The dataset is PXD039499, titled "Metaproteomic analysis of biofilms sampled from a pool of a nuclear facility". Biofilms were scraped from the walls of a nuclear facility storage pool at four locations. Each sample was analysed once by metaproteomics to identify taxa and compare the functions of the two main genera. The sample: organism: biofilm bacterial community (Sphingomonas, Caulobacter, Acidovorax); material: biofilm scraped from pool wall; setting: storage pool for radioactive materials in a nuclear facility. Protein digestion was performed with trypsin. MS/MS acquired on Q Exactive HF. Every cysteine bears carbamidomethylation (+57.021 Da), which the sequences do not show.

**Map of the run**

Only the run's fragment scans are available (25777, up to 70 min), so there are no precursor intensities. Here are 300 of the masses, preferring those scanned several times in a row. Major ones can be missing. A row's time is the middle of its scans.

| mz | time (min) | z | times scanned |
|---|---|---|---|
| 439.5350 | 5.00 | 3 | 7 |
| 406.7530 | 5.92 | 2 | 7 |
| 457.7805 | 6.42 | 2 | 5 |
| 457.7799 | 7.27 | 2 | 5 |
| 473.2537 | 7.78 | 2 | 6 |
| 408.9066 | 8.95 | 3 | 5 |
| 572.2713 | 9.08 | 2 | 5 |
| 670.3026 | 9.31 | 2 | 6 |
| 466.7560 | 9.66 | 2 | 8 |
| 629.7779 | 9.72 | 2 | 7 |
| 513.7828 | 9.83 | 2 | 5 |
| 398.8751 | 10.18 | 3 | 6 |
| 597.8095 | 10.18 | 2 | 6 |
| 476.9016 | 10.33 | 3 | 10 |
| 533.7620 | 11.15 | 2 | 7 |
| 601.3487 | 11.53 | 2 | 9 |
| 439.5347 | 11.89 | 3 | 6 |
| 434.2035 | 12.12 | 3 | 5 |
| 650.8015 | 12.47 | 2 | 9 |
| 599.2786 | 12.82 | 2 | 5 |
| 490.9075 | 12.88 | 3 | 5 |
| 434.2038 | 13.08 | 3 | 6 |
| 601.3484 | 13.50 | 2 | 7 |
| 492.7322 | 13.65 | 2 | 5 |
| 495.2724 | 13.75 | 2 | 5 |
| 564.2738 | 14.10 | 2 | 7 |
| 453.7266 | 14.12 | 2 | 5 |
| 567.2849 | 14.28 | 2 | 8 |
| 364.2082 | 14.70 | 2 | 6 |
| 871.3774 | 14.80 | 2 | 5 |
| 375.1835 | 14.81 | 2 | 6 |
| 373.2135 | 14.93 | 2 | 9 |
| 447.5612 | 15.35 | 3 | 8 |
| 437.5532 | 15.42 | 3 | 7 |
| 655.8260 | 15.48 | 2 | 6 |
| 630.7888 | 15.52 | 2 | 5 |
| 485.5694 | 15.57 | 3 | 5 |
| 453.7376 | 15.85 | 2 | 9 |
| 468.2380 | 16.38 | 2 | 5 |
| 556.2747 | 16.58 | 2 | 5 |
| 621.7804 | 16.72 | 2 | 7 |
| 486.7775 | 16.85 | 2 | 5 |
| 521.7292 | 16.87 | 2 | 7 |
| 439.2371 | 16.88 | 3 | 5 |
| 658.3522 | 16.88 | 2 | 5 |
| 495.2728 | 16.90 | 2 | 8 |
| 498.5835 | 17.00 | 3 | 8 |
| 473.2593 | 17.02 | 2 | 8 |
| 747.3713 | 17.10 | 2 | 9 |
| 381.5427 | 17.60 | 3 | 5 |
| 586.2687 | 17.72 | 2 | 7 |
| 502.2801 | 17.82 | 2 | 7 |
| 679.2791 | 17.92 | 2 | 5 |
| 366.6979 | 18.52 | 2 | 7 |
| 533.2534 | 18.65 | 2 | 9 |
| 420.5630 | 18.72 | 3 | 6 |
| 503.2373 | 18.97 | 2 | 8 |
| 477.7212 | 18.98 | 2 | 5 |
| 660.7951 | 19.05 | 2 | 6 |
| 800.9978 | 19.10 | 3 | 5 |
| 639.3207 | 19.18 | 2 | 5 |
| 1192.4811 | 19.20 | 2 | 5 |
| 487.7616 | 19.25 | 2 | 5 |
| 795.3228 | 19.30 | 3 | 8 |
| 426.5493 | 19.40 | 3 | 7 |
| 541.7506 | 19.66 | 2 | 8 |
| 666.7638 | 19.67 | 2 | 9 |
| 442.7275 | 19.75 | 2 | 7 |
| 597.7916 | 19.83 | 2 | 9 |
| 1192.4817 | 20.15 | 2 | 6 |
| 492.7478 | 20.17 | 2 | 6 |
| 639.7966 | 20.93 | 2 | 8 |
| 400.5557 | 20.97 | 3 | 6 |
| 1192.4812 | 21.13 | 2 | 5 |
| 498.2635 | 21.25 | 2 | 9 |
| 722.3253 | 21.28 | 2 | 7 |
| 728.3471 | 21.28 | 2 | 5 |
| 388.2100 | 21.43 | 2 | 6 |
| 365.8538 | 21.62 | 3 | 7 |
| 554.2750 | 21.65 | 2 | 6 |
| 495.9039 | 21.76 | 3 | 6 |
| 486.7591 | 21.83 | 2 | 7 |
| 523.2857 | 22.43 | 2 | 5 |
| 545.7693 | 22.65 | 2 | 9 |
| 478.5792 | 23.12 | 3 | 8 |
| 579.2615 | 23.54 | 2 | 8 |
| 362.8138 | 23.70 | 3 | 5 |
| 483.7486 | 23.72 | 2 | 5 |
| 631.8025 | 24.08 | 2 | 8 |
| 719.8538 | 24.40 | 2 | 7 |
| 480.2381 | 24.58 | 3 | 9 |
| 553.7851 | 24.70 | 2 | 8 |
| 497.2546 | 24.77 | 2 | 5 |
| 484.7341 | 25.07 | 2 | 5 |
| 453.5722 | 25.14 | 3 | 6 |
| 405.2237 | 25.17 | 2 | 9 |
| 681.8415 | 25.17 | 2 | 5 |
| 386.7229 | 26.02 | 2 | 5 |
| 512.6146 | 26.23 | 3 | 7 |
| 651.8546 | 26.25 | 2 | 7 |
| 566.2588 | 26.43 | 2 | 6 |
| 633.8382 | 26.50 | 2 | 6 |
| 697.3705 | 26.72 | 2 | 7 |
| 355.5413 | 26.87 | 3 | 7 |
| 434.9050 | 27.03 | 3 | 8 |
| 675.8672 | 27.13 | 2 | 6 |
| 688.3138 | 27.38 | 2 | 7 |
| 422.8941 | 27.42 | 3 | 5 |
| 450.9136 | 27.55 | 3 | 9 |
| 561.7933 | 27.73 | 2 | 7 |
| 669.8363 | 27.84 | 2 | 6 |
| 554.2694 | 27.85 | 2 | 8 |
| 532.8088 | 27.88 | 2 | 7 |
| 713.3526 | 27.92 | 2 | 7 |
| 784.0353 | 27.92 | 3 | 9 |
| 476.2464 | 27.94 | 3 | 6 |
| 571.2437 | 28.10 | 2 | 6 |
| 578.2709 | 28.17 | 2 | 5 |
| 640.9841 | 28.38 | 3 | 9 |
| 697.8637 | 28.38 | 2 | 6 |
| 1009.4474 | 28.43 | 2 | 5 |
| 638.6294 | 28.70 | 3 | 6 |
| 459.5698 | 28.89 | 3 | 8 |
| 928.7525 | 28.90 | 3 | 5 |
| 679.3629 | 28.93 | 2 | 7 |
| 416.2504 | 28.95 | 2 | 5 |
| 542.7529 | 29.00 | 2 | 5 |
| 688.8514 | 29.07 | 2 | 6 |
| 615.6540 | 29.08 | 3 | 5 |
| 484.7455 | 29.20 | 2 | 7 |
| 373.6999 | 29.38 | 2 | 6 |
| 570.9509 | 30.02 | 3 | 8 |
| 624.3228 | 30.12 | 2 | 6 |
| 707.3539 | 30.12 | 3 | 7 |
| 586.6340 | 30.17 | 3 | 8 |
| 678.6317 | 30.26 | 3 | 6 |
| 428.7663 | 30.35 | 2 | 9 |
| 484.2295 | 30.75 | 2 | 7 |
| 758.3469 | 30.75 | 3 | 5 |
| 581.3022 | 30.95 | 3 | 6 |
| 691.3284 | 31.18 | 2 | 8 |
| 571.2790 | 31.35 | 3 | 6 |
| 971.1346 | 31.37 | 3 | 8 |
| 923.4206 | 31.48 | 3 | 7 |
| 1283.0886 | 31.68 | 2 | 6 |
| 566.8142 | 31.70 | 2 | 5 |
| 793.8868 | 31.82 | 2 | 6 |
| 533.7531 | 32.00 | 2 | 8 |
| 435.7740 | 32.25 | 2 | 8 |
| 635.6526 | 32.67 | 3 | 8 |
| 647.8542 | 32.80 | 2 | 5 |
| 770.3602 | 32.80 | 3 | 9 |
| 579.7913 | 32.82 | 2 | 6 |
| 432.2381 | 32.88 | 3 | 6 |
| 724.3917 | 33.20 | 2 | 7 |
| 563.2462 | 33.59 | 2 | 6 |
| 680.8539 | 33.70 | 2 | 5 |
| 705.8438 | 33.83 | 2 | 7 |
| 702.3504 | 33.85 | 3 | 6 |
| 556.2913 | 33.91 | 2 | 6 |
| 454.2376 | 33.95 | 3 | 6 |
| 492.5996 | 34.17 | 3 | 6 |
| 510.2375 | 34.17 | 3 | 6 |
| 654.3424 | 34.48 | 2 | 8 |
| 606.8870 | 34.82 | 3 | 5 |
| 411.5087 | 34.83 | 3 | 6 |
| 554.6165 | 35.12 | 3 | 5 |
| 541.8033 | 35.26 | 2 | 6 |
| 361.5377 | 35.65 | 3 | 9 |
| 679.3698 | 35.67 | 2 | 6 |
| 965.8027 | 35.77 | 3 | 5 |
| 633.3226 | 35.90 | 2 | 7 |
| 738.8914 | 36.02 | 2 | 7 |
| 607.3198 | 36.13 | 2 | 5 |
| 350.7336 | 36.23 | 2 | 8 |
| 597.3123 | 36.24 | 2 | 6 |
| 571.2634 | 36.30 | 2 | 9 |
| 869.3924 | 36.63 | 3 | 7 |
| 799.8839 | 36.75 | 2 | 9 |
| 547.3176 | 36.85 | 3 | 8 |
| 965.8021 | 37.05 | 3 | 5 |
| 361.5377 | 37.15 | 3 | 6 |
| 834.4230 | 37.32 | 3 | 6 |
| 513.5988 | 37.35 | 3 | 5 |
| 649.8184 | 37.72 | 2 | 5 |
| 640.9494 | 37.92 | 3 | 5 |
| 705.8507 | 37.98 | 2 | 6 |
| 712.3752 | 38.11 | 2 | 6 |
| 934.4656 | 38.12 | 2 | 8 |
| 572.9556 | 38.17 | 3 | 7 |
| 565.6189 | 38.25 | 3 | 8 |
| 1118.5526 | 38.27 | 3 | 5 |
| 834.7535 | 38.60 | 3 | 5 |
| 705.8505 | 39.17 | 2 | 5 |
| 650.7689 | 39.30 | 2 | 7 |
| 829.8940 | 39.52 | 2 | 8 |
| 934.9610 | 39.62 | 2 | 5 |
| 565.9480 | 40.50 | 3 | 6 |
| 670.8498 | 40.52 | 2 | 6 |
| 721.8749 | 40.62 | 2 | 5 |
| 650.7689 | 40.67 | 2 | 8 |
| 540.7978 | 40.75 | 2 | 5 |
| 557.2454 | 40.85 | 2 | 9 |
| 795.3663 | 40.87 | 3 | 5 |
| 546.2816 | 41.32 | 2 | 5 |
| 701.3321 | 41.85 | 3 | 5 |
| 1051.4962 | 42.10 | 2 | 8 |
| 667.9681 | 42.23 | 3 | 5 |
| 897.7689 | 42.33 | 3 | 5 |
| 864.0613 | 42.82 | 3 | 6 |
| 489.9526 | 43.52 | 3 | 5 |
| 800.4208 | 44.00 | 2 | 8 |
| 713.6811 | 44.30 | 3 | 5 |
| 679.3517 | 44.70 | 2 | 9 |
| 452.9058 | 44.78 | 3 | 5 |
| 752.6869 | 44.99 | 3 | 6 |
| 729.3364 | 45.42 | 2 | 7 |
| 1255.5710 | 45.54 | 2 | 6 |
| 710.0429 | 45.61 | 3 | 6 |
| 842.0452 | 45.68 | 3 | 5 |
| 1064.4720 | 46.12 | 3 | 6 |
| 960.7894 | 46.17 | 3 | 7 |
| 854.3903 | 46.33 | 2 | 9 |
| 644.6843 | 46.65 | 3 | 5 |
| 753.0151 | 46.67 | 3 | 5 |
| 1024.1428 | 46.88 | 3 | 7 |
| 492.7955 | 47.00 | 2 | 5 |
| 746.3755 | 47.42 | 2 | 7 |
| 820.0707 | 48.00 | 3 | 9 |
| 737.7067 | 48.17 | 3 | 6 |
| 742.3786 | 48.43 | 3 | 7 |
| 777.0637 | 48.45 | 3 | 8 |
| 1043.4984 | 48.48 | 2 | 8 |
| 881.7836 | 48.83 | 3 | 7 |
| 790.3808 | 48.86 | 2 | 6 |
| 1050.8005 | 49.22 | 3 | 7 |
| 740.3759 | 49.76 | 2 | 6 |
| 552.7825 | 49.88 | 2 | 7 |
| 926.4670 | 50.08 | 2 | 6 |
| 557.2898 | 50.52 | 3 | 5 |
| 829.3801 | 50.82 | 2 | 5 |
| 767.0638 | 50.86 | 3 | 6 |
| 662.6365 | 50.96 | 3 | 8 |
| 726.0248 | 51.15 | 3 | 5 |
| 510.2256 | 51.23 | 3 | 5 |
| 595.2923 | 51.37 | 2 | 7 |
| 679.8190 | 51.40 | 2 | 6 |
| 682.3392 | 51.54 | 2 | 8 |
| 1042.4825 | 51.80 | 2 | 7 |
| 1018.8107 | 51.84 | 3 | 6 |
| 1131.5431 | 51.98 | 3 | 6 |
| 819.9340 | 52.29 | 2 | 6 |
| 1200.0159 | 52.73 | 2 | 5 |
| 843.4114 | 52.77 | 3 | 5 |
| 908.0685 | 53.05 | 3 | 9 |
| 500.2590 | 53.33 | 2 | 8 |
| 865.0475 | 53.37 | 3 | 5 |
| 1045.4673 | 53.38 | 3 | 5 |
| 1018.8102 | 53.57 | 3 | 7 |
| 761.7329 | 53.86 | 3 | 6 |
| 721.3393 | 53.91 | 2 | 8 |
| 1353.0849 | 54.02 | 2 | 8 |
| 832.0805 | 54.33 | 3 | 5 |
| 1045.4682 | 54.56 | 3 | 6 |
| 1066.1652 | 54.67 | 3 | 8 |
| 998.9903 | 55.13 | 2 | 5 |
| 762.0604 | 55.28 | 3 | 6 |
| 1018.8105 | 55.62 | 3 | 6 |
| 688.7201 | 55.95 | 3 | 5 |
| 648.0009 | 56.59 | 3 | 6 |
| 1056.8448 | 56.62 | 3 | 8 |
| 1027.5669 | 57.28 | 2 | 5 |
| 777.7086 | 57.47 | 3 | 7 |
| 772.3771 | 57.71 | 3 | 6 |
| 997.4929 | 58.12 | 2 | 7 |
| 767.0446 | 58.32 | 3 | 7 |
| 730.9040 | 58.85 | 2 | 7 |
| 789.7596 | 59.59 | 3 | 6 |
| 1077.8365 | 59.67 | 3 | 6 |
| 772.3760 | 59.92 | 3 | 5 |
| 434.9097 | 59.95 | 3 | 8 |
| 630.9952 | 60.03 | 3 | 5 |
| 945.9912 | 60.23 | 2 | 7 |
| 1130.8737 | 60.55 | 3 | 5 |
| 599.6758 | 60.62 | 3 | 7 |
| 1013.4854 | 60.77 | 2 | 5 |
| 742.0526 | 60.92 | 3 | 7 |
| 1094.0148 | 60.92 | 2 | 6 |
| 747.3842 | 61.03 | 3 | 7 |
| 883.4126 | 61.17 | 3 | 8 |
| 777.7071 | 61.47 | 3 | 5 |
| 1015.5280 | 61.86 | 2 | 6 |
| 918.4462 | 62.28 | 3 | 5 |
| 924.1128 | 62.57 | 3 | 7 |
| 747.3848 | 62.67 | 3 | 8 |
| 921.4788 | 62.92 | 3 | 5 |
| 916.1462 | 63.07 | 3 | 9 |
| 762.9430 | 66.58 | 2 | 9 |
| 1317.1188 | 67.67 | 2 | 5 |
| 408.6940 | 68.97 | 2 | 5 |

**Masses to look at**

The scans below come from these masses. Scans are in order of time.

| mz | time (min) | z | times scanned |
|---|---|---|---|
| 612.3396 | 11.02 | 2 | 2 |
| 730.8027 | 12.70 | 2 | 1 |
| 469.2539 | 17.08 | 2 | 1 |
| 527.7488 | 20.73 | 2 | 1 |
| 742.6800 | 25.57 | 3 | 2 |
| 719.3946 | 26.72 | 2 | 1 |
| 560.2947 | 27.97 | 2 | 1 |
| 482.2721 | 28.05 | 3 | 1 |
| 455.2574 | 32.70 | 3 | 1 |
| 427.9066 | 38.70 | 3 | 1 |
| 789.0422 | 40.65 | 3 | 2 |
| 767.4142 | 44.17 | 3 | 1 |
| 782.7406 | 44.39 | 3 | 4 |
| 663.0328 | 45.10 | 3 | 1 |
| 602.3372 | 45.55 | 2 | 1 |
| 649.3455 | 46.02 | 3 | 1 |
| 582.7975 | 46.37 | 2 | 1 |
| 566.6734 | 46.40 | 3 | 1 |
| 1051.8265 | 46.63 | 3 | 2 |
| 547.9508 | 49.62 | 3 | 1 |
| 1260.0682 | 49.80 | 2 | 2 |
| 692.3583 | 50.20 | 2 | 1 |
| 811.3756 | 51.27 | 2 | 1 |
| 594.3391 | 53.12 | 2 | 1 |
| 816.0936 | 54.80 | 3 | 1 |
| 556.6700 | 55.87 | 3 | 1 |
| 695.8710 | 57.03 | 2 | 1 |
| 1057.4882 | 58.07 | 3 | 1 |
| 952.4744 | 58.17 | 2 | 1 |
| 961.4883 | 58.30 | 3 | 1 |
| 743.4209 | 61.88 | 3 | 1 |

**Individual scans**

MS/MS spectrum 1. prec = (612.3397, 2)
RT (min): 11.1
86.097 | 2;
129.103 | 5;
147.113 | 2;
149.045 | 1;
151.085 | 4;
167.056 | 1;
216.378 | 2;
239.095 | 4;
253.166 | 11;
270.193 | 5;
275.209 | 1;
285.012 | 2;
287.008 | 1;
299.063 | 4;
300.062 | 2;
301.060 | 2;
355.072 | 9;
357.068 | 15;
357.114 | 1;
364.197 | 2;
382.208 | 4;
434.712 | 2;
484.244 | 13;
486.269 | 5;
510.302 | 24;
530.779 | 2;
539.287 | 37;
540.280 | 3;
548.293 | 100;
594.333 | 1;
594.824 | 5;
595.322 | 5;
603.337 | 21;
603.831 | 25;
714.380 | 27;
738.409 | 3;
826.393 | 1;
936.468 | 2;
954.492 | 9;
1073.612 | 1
Peak assignments: no ion series assigned
Best candidate: no reliable match

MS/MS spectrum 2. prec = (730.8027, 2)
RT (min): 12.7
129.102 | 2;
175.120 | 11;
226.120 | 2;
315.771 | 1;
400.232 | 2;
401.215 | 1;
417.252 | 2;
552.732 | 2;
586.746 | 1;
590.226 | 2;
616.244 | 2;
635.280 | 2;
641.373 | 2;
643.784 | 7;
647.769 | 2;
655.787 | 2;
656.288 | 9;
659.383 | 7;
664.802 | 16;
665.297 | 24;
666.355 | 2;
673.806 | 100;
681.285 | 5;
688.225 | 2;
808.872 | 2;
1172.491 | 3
Peak assignments: no ion series assigned
Best candidate: unassigned

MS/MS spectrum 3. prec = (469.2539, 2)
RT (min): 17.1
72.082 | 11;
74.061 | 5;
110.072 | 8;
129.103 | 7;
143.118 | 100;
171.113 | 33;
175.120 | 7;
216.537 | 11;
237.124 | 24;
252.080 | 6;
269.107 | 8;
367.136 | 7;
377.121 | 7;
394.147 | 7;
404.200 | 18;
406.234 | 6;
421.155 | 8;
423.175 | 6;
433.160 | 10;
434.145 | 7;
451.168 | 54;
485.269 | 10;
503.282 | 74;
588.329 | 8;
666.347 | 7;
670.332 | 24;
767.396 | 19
Peak assignments:
ion	m/z
imm V	72.082
imm T	74.061
y1-H2O+	129.103
a2+	143.118
b2+	171.113
y4+	406.234
y5-H2O+	485.269
y5+	503.282
y6+	666.347
y7+	767.396
Best candidate: AVTYPSATK - 90%

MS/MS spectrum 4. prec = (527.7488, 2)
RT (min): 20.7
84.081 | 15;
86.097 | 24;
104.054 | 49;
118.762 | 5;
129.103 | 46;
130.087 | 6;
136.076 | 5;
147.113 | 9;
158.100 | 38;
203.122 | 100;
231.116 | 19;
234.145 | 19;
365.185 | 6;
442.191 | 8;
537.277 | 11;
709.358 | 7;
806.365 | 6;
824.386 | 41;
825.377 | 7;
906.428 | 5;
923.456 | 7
Peak assignments:
ion	m/z
imm K-NH3	84.081
imm M	104.054
y1-H2O+	129.103
y1-NH3+	130.087
y1+	147.113
a2+	203.122
b2+	231.116
y3+	365.185
y5+	537.277
y7+	709.358
y8-H2O+	806.365
y8+	824.386
y9-NH3+	906.428
y9+	923.456
Best candidate: MVDTATAM[+15.9949]AK - 99%

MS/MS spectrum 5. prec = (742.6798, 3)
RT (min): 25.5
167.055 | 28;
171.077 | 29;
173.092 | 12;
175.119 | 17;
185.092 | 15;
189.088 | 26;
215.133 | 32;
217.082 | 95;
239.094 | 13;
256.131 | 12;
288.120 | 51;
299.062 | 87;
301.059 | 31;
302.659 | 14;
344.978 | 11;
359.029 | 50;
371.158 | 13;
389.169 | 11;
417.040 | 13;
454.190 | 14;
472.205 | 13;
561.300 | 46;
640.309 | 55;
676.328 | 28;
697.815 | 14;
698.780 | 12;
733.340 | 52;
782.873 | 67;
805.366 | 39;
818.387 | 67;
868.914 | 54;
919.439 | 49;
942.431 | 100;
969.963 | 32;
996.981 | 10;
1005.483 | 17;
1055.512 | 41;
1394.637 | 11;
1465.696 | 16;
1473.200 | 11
Peak assignments:
ion	m/z
internal AT	173.092
y1+	175.119
a2+	189.088
b2+	217.082
b3+	288.120
b4-H2O+	371.158
b4+	389.169
b5-H2O+	472.205
y5+	561.300
y11++	640.309
y6+	676.328
y12++	697.815
y13++	733.340
y14++	782.873
y7+	805.366
y15++	818.387
y16++	868.914
y17++	919.439
y8+	942.431
y18++	969.963
y19++	1005.483
y9+	1055.512
y12+	1394.637
Best candidate: TDATTTAVADSHLHEDGSIER - 99%

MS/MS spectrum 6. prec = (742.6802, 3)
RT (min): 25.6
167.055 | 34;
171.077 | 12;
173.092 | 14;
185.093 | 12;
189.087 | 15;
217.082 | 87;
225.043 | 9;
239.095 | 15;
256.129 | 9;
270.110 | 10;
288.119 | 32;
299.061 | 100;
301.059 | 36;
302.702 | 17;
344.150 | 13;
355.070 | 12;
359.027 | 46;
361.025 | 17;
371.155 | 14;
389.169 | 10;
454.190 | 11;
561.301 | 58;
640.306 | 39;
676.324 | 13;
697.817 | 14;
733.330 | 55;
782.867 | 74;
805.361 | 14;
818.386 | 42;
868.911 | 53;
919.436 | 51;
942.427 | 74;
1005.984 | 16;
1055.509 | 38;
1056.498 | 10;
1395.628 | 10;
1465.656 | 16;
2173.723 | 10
Same precursor as scan 5 and at about the same time. The peaks in common include that scan's y9+, y11++, y12++, y13++, y14++, y15++, y16++ and y17++.
Peak assignments:
ion	m/z
internal AT	173.092
a2+	189.087
b2+	217.082
b3-H2O+	270.110
b3+	288.119
b4-H2O+	371.155
b4+	389.169
y5+	561.301
y11++	640.306
y6+	676.324
y12++	697.817
y13++	733.330
y14++	782.867
y7+	805.361
y15++	818.386
y16++	868.911
y17++	919.436
y8+	942.427
y9+	1055.509
y13+	1465.656
Best candidate: TDATTTAVADSHLHEDGSIER - 99%

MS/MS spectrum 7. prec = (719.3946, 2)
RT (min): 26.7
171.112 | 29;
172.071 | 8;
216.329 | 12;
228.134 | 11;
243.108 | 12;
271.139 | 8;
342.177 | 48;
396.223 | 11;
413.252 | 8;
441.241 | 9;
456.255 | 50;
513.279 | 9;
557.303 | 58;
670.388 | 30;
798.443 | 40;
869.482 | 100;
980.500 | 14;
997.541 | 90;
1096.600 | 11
Peak assignments:
ion	m/z
b2+	171.112
internal GN	172.071
b3+	228.134
internal AGN	243.108
internal GNV	271.139
b4+	342.177
a5+	413.252
b5+	441.241
y4+	456.255
y5+	557.303
y6+	670.388
y7+	798.443
y8+	869.482
y9+	997.541
y10+	1096.600
Best candidate: VAGNVQAQITPSPR - 99%

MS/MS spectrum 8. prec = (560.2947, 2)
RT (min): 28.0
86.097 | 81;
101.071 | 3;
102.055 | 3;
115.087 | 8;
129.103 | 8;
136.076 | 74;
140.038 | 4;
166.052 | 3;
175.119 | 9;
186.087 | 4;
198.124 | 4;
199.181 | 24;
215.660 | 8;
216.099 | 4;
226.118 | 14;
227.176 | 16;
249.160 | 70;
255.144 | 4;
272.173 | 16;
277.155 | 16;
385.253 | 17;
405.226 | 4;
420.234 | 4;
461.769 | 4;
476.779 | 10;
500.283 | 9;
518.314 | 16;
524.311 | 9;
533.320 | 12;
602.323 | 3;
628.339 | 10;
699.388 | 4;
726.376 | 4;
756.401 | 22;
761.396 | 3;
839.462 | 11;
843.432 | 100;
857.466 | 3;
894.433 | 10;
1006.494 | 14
Peak assignments:
ion	m/z
imm L/I	86.097
imm Q	101.071
imm Y	136.076
y1+	175.119
internal SGA	216.099
a2+	249.160
y2-NH3+	255.144
y2+	272.173
b2+	277.155
y3+	385.253
y4+	500.283
y5+	628.339
y7+	756.401
y8+	843.432
y9+	1006.494
Best candidate: IYSGAQDLPR - 99%

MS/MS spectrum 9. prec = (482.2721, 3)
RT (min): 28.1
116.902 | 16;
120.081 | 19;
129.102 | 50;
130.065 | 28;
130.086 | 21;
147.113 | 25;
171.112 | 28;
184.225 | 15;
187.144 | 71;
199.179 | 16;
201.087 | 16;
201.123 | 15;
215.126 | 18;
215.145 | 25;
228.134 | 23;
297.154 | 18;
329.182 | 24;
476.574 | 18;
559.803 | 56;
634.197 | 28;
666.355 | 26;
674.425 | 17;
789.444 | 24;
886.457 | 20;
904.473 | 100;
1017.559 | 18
Peak assignments:
ion	m/z
y1-H2O+	129.102
y1-NH3+	130.086
y1+	147.113
b2+	171.112
y2-NH3+	201.123
b3+	228.134
y11++	559.803
y14++	666.355
y7+	674.425
y8+	789.444
y9-H2O+	886.457
y9+	904.473
y10+	1017.559
Best candidate: IGGVTLDDGTKVAAK - 99%

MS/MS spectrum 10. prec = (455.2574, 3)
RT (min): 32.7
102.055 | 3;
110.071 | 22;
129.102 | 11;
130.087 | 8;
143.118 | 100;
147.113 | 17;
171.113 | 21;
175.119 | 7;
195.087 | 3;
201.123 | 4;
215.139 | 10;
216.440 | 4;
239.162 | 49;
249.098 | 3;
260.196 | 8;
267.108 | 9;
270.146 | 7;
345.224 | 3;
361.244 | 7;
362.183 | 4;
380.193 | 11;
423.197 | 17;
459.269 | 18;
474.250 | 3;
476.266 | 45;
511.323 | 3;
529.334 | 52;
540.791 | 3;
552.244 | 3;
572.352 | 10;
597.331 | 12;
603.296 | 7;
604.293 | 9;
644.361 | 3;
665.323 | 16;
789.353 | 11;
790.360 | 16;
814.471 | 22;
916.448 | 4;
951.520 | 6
Peak assignments:
ion	m/z
imm E	102.055
imm H	110.071
y1-H2O+	129.102
y1-NH3+	130.087
a2+	143.118
y1+	147.113
b2+	171.113
internal HG	195.087
internal TI	215.139
internal EH-H2O	249.098
y2+	260.196
internal EH	267.108
internal PAT	270.146
y3+	361.244
internal LEH-H2O	362.183
internal LEH	380.193
internal HGLD	423.197
y9++	476.266
y5-H2O+	511.323
y5+	529.334
y10++	540.791
y11++	597.331
y6+	644.361
y8+	814.471
y9+	951.520
Best candidate: AVLEHGLDPATIK - 99%

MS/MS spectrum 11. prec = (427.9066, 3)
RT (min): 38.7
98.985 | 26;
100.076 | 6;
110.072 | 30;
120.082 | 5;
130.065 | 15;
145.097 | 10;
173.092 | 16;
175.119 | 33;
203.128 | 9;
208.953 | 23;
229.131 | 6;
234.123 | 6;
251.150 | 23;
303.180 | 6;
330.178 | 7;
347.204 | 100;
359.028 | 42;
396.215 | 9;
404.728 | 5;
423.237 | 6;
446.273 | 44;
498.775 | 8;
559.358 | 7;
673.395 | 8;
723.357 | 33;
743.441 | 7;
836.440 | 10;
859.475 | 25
Peak assignments:
ion	m/z
imm H	110.072
a2+	145.097
b2+	173.092
y1+	175.119
y2-NH3+	229.131
internal LH	251.150
y3-NH3+	330.178
y3+	347.204
b4+	423.237
y4+	446.273
y8++	498.775
y5+	559.358
y6+	673.395
b6+	723.357
b7+	836.440
y7+	859.475
Best candidate: ATLHWNLVTAR - 99%

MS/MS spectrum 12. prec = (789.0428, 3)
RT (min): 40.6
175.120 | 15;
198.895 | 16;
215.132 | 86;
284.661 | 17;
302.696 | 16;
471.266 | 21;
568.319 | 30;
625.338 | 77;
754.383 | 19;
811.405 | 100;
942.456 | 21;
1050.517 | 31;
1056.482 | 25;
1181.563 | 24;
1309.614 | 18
Peak assignments:
ion	m/z
y1+	175.120
y5++	284.661
y4+	471.266
y5+	568.319
y6+	625.338
y7+	754.383
y8+	811.405
y9+	942.456
b9+	1050.517
y10+	1056.482
b10+	1181.563
b11+	1309.614
Best candidate: IYQRPFGGMMQNMGEGPPAQR - 90%

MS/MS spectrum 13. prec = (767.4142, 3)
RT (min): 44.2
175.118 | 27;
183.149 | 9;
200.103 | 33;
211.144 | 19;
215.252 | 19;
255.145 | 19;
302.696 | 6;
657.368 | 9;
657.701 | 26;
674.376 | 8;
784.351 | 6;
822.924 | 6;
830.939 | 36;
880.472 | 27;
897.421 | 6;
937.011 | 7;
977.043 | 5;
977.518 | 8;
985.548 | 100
Peak assignments:
ion	m/z
y1+	175.118
internal PL-CO	183.149
b3+	200.103
internal PL	211.144
y12++	674.376
y15++	830.939
y16++	880.472
y17++	937.011
y18-NH3++	977.043
y18++	985.548
Best candidate: AGAMPLVQGQGVYVSTVRPVDR - 90%

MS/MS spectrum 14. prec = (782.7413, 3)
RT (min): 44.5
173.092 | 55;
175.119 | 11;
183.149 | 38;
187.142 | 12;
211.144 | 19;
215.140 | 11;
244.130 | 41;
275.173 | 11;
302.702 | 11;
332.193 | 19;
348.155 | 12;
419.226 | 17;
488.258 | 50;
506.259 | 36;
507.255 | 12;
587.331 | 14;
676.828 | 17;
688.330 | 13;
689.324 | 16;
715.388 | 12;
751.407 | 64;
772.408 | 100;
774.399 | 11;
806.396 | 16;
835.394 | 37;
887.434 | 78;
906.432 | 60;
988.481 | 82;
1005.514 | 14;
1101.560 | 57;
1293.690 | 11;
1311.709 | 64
Peak assignments: no ion series assigned
Best candidate: unassigned

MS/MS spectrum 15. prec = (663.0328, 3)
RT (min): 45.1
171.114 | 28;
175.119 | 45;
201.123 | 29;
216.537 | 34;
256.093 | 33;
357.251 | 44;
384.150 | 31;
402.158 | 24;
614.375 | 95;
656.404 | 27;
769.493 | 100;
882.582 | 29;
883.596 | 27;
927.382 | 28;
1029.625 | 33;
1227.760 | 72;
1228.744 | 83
Peak assignments:
ion	m/z
internal TV	201.123
y3+	357.251
b5-H2O+	384.150
b5+	402.158
y11++	614.375
y6+	656.404
y7+	769.493
y8+	882.582
y9+	1029.625
y11+	1227.760
Best candidate: GADGTVTGTPTFILNGKPLK - 90%

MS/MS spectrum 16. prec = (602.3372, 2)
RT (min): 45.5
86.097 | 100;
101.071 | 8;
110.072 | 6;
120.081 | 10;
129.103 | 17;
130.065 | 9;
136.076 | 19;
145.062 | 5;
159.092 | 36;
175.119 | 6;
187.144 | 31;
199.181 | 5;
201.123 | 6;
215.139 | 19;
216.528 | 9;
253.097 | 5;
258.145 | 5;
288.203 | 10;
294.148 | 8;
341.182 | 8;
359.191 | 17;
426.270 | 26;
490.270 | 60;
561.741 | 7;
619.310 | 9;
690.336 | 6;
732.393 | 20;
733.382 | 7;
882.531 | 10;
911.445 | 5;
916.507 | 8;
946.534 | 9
Peak assignments:
ion	m/z
imm L/I	86.097
y1-H2O+	129.103
b2+	145.062
internal IT-CO	187.144
internal IT	215.139
b3+	258.145
y2+	294.148
b4-H2O+	341.182
b4+	359.191
y4-CH4SO+	426.270
y4+	490.270
y5+	619.310
y6+	732.393
y8-CH4SO+	882.531
y8+	946.534
Best candidate: SGITLLEPVM[+15.9949]K - 99%

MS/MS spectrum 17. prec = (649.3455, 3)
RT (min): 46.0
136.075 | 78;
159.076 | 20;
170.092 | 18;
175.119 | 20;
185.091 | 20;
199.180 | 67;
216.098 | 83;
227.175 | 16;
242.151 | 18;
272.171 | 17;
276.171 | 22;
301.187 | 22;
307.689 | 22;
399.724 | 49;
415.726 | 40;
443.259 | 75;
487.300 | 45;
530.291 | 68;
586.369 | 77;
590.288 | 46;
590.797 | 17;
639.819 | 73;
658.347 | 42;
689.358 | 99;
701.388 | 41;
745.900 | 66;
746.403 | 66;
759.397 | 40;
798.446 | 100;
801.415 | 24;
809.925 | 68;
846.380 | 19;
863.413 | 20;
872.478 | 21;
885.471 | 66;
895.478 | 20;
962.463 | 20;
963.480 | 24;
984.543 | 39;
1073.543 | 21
Peak assignments:
ion	m/z
y1+	175.119
b2+	276.171
y8++	399.724
y5+	487.300
y6+	586.369
y7+	701.388
y8+	798.446
b7-NH3+	846.380
b7+	863.413
y9+	885.471
b8+	962.463
y10+	984.543
Best candidate: FKNDNLMVVSPDVGGVVR - 99%

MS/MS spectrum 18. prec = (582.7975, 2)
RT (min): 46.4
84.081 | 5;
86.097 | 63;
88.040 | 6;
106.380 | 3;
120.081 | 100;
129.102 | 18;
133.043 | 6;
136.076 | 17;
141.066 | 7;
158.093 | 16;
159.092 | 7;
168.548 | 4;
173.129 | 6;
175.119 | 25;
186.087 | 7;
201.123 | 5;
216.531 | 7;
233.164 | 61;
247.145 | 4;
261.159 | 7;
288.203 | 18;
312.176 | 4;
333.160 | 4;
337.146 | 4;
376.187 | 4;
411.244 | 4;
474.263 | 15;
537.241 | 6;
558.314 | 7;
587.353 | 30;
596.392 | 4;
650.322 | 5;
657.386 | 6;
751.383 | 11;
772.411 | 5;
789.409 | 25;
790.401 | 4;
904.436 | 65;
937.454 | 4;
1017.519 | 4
Peak assignments:
ion	m/z
imm L/I	86.097
imm D	88.040
imm F	120.081
y1-NH3+	158.093
y1+	175.119
a2+	233.164
b2+	261.159
y2+	288.203
b3+	376.187
y4+	474.263
y5+	587.353
y7+	789.409
y8+	904.436
y9+	1017.519
Best candidate: FLDSDIGEIR - 99%
Probably co-isolated: NACGSGYDFDVFVHR, 3+, precursor 581.92. Ions: b2+ 186.087, y2+ 312.176, y3+ 411.244, y4+ 558.314, y5+ 657.386, y6+ 772.411

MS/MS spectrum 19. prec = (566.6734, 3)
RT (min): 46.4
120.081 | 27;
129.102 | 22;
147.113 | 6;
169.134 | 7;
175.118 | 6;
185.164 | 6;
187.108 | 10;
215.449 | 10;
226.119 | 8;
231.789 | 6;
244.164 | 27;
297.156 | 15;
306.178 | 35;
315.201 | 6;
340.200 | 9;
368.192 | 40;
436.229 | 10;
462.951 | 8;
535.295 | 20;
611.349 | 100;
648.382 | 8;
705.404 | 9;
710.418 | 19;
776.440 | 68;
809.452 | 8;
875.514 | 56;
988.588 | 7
Peak assignments:
ion	m/z
y1-H2O+	129.102
y1+	147.113
internal PGA	226.119
y2+	244.164
internal PGAA	297.156
y7++	306.178
y3+	315.201
internal PGAAA	368.192
b4+	436.229
b5+	535.295
y7+	611.349
b6+	648.382
b7+	705.404
y8+	710.418
b8+	776.440
b9+	875.514
b10+	988.588
Best candidate: NAHLVIGAVLVPGAAAPK - 99%

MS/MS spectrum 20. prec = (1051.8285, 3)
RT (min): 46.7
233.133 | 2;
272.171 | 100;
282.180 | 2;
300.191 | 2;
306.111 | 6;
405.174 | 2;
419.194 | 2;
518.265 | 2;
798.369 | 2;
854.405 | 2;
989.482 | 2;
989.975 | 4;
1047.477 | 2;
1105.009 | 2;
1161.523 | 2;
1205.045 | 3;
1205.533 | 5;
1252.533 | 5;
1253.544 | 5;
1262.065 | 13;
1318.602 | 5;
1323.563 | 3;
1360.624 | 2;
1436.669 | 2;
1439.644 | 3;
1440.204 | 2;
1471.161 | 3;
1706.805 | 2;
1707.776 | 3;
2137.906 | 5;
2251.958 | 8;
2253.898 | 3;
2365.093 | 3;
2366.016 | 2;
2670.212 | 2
Peak assignments:
ion	m/z
y2+	272.171
b3-H2O+	282.180
b3+	300.191
internal SAM[+15.9949]	306.111
internal LSAM[+15.9949]	419.194
b5+	518.265
y16++	854.405
y19++	989.482
y19++ isotope	989.975
y22++	1161.523
y23++	1205.045
y24-NH3++	1253.544
y24++	1262.065
y25++	1318.602
y28++	1471.161
Best candidate: VLSAM[+15.9949]INSNDDNGVLAGNWSGTYTGGRDPR - 90%

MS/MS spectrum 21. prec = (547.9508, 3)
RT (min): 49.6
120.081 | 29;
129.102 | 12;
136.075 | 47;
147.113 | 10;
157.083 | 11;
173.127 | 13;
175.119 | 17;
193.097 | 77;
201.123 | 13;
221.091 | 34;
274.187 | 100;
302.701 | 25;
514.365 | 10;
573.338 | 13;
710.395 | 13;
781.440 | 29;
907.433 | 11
Peak assignments:
ion	m/z
imm Y	136.075
y1+	175.119
a2+	193.097
b2+	221.091
y2+	274.187
y5+	573.338
y6+	710.395
y7+	781.440
Best candidate: GYAGIGDNLAHALDVR - 90%

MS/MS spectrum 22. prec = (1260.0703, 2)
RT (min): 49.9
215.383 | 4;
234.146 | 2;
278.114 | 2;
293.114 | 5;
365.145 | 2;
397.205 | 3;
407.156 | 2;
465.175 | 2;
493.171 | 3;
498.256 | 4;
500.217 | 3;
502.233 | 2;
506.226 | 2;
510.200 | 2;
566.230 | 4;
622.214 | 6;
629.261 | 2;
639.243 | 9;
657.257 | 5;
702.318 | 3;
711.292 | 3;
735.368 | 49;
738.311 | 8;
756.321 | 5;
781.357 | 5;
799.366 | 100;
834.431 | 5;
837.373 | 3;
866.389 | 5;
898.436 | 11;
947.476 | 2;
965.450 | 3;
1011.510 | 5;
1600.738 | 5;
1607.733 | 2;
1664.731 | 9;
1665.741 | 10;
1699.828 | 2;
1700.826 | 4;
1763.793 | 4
Peak assignments:
ion	m/z
y2+	234.146
internal YGG	278.114
internal YE	293.114
b4+	365.145
y3+	397.205
internal GGYE	407.156
y4+	498.256
b5-H2O+	510.200
internal PGM[+15.9949]TY	566.230
a6+	629.261
b6-H2O+	639.243
b6+	657.257
y6+	702.318
y7-CH4SO+	735.368
b7-H2O+	738.311
b7+	756.321
y7-H2O+	781.357
y7+	799.366
y8-CH4SO+	834.431
b8-H2O+	837.373
y8+	898.436
y9+	1011.510
y15+	1607.733
y16+	1664.731
y16+ isotope	1665.741
y17-CH4SO+	1699.828
y17+	1763.793
Best candidate: SYGGYEVVGGSSDSYLVPGM[+15.9949]TYSK - 99%

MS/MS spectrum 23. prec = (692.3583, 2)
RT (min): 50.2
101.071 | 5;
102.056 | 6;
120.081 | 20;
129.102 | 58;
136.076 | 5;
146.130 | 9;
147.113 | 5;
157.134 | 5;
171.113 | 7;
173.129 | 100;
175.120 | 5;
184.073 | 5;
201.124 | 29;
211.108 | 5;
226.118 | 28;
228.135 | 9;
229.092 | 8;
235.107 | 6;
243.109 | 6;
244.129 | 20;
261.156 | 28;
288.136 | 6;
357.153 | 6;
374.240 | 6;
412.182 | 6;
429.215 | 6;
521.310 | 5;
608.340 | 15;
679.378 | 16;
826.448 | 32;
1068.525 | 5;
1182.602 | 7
Peak assignments: no ion series assigned
Best candidate: no confident match

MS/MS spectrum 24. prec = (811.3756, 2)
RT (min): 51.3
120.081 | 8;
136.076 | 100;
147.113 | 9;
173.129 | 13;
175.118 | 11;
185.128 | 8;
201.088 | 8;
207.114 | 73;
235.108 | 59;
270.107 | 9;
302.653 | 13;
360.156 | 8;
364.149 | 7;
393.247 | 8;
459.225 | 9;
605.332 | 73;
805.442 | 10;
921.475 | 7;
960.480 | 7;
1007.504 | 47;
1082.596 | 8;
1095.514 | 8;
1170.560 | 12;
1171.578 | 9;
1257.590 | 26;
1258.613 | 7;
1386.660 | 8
Peak assignments:
ion	m/z
imm F	120.081
imm Y	136.076
y1+	147.113
internal AE	201.088
a2+	207.114
b2+	235.108
internal PDF	360.156
b3+	364.149
y3+	393.247
internal PDFV	459.225
y5+	605.332
y7+	805.442
y9+	1007.504
y10+	1170.560
y11+	1257.590
y12+	1386.660
Best candidate: YAESYSDSLPDFVK isolated at M+1 - 99%

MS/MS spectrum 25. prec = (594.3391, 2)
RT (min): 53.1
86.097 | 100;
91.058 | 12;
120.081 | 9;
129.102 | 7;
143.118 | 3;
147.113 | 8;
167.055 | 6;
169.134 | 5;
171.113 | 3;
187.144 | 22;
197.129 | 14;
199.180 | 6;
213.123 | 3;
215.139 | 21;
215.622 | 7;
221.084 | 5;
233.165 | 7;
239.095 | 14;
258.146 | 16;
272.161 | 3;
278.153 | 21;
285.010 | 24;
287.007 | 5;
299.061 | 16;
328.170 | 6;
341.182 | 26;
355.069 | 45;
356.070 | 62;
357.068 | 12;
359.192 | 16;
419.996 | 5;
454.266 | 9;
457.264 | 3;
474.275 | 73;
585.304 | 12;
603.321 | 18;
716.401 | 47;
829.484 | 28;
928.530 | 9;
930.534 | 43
Relative to scan 16, the neutral mass is about 16.00 Da lighter. The peaks in common include scan 16's b3+ and b4+. Shifted by that mass: that scan's y2+ to 278.153, y4+ to 474.275, y5+ to 603.321, y6+ to 716.401, y8+ to 930.534.
Peak assignments:
ion	m/z
imm L/I	86.097
y1-H2O+	129.102
internal GI-CO	143.118
y1+	147.113
internal PV-CO	169.134
internal GI	171.113
internal IT-CO	187.144
internal PV	197.129
internal IT	215.139
b3+	258.146
internal GIT	272.161
y2+	278.153
internal PVM	328.170
b4-H2O+	341.182
b4+	359.192
b5-H2O+	454.266
internal TLLE	457.264
y4+	474.275
y5-H2O+	585.304
y5+	603.321
y6+	716.401
y7+	829.484
y8+	930.534
Best candidate: SGITLLEPVMK - 99%

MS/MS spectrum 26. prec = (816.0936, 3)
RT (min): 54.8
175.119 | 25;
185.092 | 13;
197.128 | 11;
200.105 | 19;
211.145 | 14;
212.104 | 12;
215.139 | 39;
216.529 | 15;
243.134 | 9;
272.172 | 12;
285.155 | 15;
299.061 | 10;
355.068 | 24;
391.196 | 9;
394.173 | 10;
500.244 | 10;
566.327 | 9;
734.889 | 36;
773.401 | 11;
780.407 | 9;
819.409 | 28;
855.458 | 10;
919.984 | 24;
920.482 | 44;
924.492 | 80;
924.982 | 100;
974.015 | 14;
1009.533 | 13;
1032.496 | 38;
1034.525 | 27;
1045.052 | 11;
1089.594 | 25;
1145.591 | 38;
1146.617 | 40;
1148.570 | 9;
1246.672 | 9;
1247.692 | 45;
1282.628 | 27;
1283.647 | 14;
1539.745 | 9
Peak assignments:
ion	m/z
y1+	175.119
b3-H2O+	212.104
y2+	272.172
b6+	500.244
internal PIVQQ	566.327
y6+	773.401
y13++	819.409
y15++	924.492
y16++	974.015
y17++	1009.533
y8+	1032.496
y18++	1045.052
y9+	1145.591
b12-H2O+	1146.617
y10+	1282.628
Best candidate: ASAQAAVPIVQQHIQMLEQMPR - 99%

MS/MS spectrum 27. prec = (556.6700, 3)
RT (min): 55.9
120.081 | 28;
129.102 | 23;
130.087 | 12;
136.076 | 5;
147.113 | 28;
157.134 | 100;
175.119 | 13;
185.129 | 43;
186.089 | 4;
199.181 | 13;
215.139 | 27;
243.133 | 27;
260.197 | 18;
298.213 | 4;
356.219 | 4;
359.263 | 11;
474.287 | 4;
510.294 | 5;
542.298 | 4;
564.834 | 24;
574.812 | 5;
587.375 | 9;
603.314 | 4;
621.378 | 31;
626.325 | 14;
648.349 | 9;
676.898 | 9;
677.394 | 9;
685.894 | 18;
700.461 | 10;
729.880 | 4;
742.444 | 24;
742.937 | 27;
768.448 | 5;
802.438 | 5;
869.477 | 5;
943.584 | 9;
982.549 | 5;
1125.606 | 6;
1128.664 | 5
Peak assignments:
ion	m/z
y1-H2O+	129.102
y1-NH3+	130.087
y1+	147.113
a2+	157.134
b2+	185.129
internal GQ	186.089
internal LE-CO	215.139
internal LE	243.133
y2+	260.197
b3+	298.213
internal LLE	356.219
y3+	359.263
y4+	474.287
y10++	564.834
y5+	587.375
y11++	621.378
y12-H2O++	676.898
y12-NH3++	677.394
y12++	685.894
y6+	700.461
y13++	742.444
y8+	943.584
y10+	1128.664
Best candidate: ALLELGQDKIIDVIK - 99%

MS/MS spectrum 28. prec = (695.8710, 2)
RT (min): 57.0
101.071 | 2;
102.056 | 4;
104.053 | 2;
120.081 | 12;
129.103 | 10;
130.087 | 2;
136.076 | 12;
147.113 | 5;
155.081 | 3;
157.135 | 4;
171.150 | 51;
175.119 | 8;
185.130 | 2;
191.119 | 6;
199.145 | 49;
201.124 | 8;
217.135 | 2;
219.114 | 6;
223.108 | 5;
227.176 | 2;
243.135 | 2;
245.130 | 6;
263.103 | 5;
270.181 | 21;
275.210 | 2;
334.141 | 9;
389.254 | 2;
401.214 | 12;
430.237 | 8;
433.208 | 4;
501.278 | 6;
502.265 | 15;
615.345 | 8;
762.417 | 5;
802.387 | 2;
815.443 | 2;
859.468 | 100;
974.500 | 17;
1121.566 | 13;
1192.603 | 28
Peak assignments:
ion	m/z
imm E	102.056
imm F	120.081
a2+	171.150
y1+	175.119
internal AF-CO	191.119
b2+	199.145
internal PF-CO	217.135
internal AF	219.114
internal PF	245.130
internal FD	263.103
b3+	270.181
internal AFD	334.141
y3+	401.214
y7++	430.237
internal VAFD	433.208
y4+	502.265
y5+	615.345
y6+	762.417
y7+	859.468
y8+	974.500
y9+	1121.566
y10+	1192.603
Best candidate: VVAFDPFLTPER - 99%

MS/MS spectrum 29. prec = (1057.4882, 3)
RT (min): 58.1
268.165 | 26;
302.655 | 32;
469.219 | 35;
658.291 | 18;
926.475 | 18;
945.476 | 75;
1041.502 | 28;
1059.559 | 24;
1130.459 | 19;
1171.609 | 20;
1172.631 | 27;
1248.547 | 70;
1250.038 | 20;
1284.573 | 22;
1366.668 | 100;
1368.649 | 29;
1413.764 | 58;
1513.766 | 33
Peak assignments:
ion	m/z
b3-H2O+	268.165
y3+	469.219
y7+	926.475
y8+	1041.502
y21++	1248.547
b24-NH3++	1284.573
y11+	1366.668
Best candidate: ATIANMAPEYGATCGFFPIDDKTLDYMR isolated at M+2 - 55%; else ATIAN[+0.9840]MAPEYGATCGFFPIDDKTLDYMR isolated at M+1 - 5%

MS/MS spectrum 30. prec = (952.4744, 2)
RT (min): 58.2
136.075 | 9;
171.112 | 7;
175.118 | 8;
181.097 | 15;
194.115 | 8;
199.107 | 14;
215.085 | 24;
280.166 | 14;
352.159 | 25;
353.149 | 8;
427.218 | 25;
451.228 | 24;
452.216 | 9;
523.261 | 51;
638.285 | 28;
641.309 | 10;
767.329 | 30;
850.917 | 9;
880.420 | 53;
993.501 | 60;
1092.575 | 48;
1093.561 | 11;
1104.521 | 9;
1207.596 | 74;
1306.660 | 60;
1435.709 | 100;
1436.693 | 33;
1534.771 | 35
Peak assignments:
ion	m/z
internal PT-CO	171.112
y1+	175.118
internal PT-H2O	181.097
internal PT	199.107
b4-H2O+	352.159
b4-NH3+	353.149
internal PTVE	427.218
b5-H2O+	451.228
b5-NH3+	452.216
y5+	523.261
y6+	638.285
internal PTVEVD	641.309
y7+	767.329
y8+	880.420
y9+	993.501
y10+	1092.575
y11+	1207.596
y12+	1306.660
y13+	1435.709
y14+	1534.771
Best candidate: GNPTVEVDVLLEDGSFGR - 99%

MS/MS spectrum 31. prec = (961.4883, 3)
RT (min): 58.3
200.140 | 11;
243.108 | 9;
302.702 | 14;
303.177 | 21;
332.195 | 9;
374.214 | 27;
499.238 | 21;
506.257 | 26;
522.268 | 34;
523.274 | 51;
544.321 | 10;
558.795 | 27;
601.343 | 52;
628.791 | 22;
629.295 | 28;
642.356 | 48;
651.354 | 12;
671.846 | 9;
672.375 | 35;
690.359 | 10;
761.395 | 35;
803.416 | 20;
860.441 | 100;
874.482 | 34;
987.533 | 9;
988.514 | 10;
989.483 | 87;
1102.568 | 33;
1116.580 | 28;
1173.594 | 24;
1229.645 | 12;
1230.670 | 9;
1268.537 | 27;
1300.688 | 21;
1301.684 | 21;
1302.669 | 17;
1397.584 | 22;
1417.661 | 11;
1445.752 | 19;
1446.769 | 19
Peak assignments:
ion	m/z
internal NGA	243.108
y3+	303.177
y4+	374.214
b5+	522.268
b11++	523.274
y6+	544.321
b12++	558.795
y7+	601.343
y8+	672.375
b7+	690.359
b8+	761.395
y9+	803.416
y10+	860.441
b9+	874.482
b10+	988.514
y11+	989.483
y12+	1102.568
b12+	1116.580
y13+	1173.594
b13+	1229.645
b14+	1300.688
b14+ isotope	1301.684
y14+	1302.669
y15+	1417.661
b15-H2O+	1445.752
Best candidate: HLAEAPAAINGALAYDEAIEGMAGAVAGAR isolated at M+2 - 99%

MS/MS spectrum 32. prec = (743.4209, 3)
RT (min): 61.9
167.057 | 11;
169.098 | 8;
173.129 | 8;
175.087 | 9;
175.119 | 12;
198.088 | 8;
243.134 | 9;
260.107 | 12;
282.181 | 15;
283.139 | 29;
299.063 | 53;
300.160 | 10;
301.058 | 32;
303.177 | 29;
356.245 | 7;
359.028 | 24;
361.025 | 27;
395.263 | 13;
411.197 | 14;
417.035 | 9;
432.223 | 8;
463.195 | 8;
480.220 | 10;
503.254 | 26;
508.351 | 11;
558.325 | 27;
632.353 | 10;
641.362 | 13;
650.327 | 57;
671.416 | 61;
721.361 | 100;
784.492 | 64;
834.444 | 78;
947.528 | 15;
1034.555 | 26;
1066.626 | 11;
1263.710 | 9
Peak assignments:
ion	m/z
internal PA	169.098
y1+	175.119
b3+	282.181
internal PGQ	283.139
y2+	303.177
b4+	395.263
internal PGQQ	411.197
y3+	432.223
y4+	503.254
b5+	508.351
internal PALLY	558.325
y5+	650.327
b6+	671.416
y6+	721.361
b7+	784.492
y7+	834.444
y8+	947.528
y9+	1034.555
b10+	1066.626
b12-H2O+	1263.710
Best candidate: IPALLYLPGQQSLLAFAEQR - 99%

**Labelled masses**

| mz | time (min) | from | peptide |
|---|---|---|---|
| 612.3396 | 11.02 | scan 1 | unlabelled |
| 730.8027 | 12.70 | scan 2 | unlabelled |
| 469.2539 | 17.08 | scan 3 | AVTYPSATK |
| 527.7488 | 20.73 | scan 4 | MVDTATAM[+15.9949]AK |
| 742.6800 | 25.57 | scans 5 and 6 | TDATTTAVADSHLHEDGSIER |
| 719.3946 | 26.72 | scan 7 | VAGNVQAQITPSPR |
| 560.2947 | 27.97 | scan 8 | IYSGAQDLPR |
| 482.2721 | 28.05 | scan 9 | IGGVTLDDGTKVAAK |
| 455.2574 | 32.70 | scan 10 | AVLEHGLDPATIK |
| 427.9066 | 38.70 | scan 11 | ATLHWNLVTAR |
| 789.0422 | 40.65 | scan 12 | IYQRPFGGMMQNMGEGPPAQR |
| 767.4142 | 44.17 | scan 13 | AGAMPLVQGQGVYVSTVRPVDR |
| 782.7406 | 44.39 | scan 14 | unlabelled |
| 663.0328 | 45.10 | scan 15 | GADGTVTGTPTFILNGKPLK |
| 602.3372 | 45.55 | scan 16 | SGITLLEPVM[+15.9949]K |
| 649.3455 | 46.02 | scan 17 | FKNDNLMVVSPDVGGVVR |
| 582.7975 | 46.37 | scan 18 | FLDSDIGEIR |
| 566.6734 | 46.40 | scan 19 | NAHLVIGAVLVPGAAAPK |
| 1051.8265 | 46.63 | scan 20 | VLSAM[+15.9949]INSNDDNGVLAGNWSGTYTGGRDPR |
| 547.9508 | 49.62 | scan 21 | GYAGIGDNLAHALDVR |
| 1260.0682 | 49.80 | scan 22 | SYGGYEVVGGSSDSYLVPGM[+15.9949]TYSK |
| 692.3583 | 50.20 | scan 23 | unlabelled |
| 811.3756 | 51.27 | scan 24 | YAESYSDSLPDFVK isolated at M+1 |
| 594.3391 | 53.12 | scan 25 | SGITLLEPVMK |
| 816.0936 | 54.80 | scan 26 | ASAQAAVPIVQQHIQMLEQMPR |
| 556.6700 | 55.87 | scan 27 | ALLELGQDKIIDVIK |
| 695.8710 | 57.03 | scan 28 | VVAFDPFLTPER |
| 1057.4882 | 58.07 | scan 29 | ATIANMAPEYGATCGFFPIDDKTLDYMR isolated at M+2 (uncertain) |
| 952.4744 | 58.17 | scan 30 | GNPTVEVDVLLEDGSFGR |
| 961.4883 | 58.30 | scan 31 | HLAEAPAAINGALAYDEAIEGMAGAVAGAR isolated at M+2 |
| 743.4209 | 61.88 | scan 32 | IPALLYLPGQQSLLAFAEQR |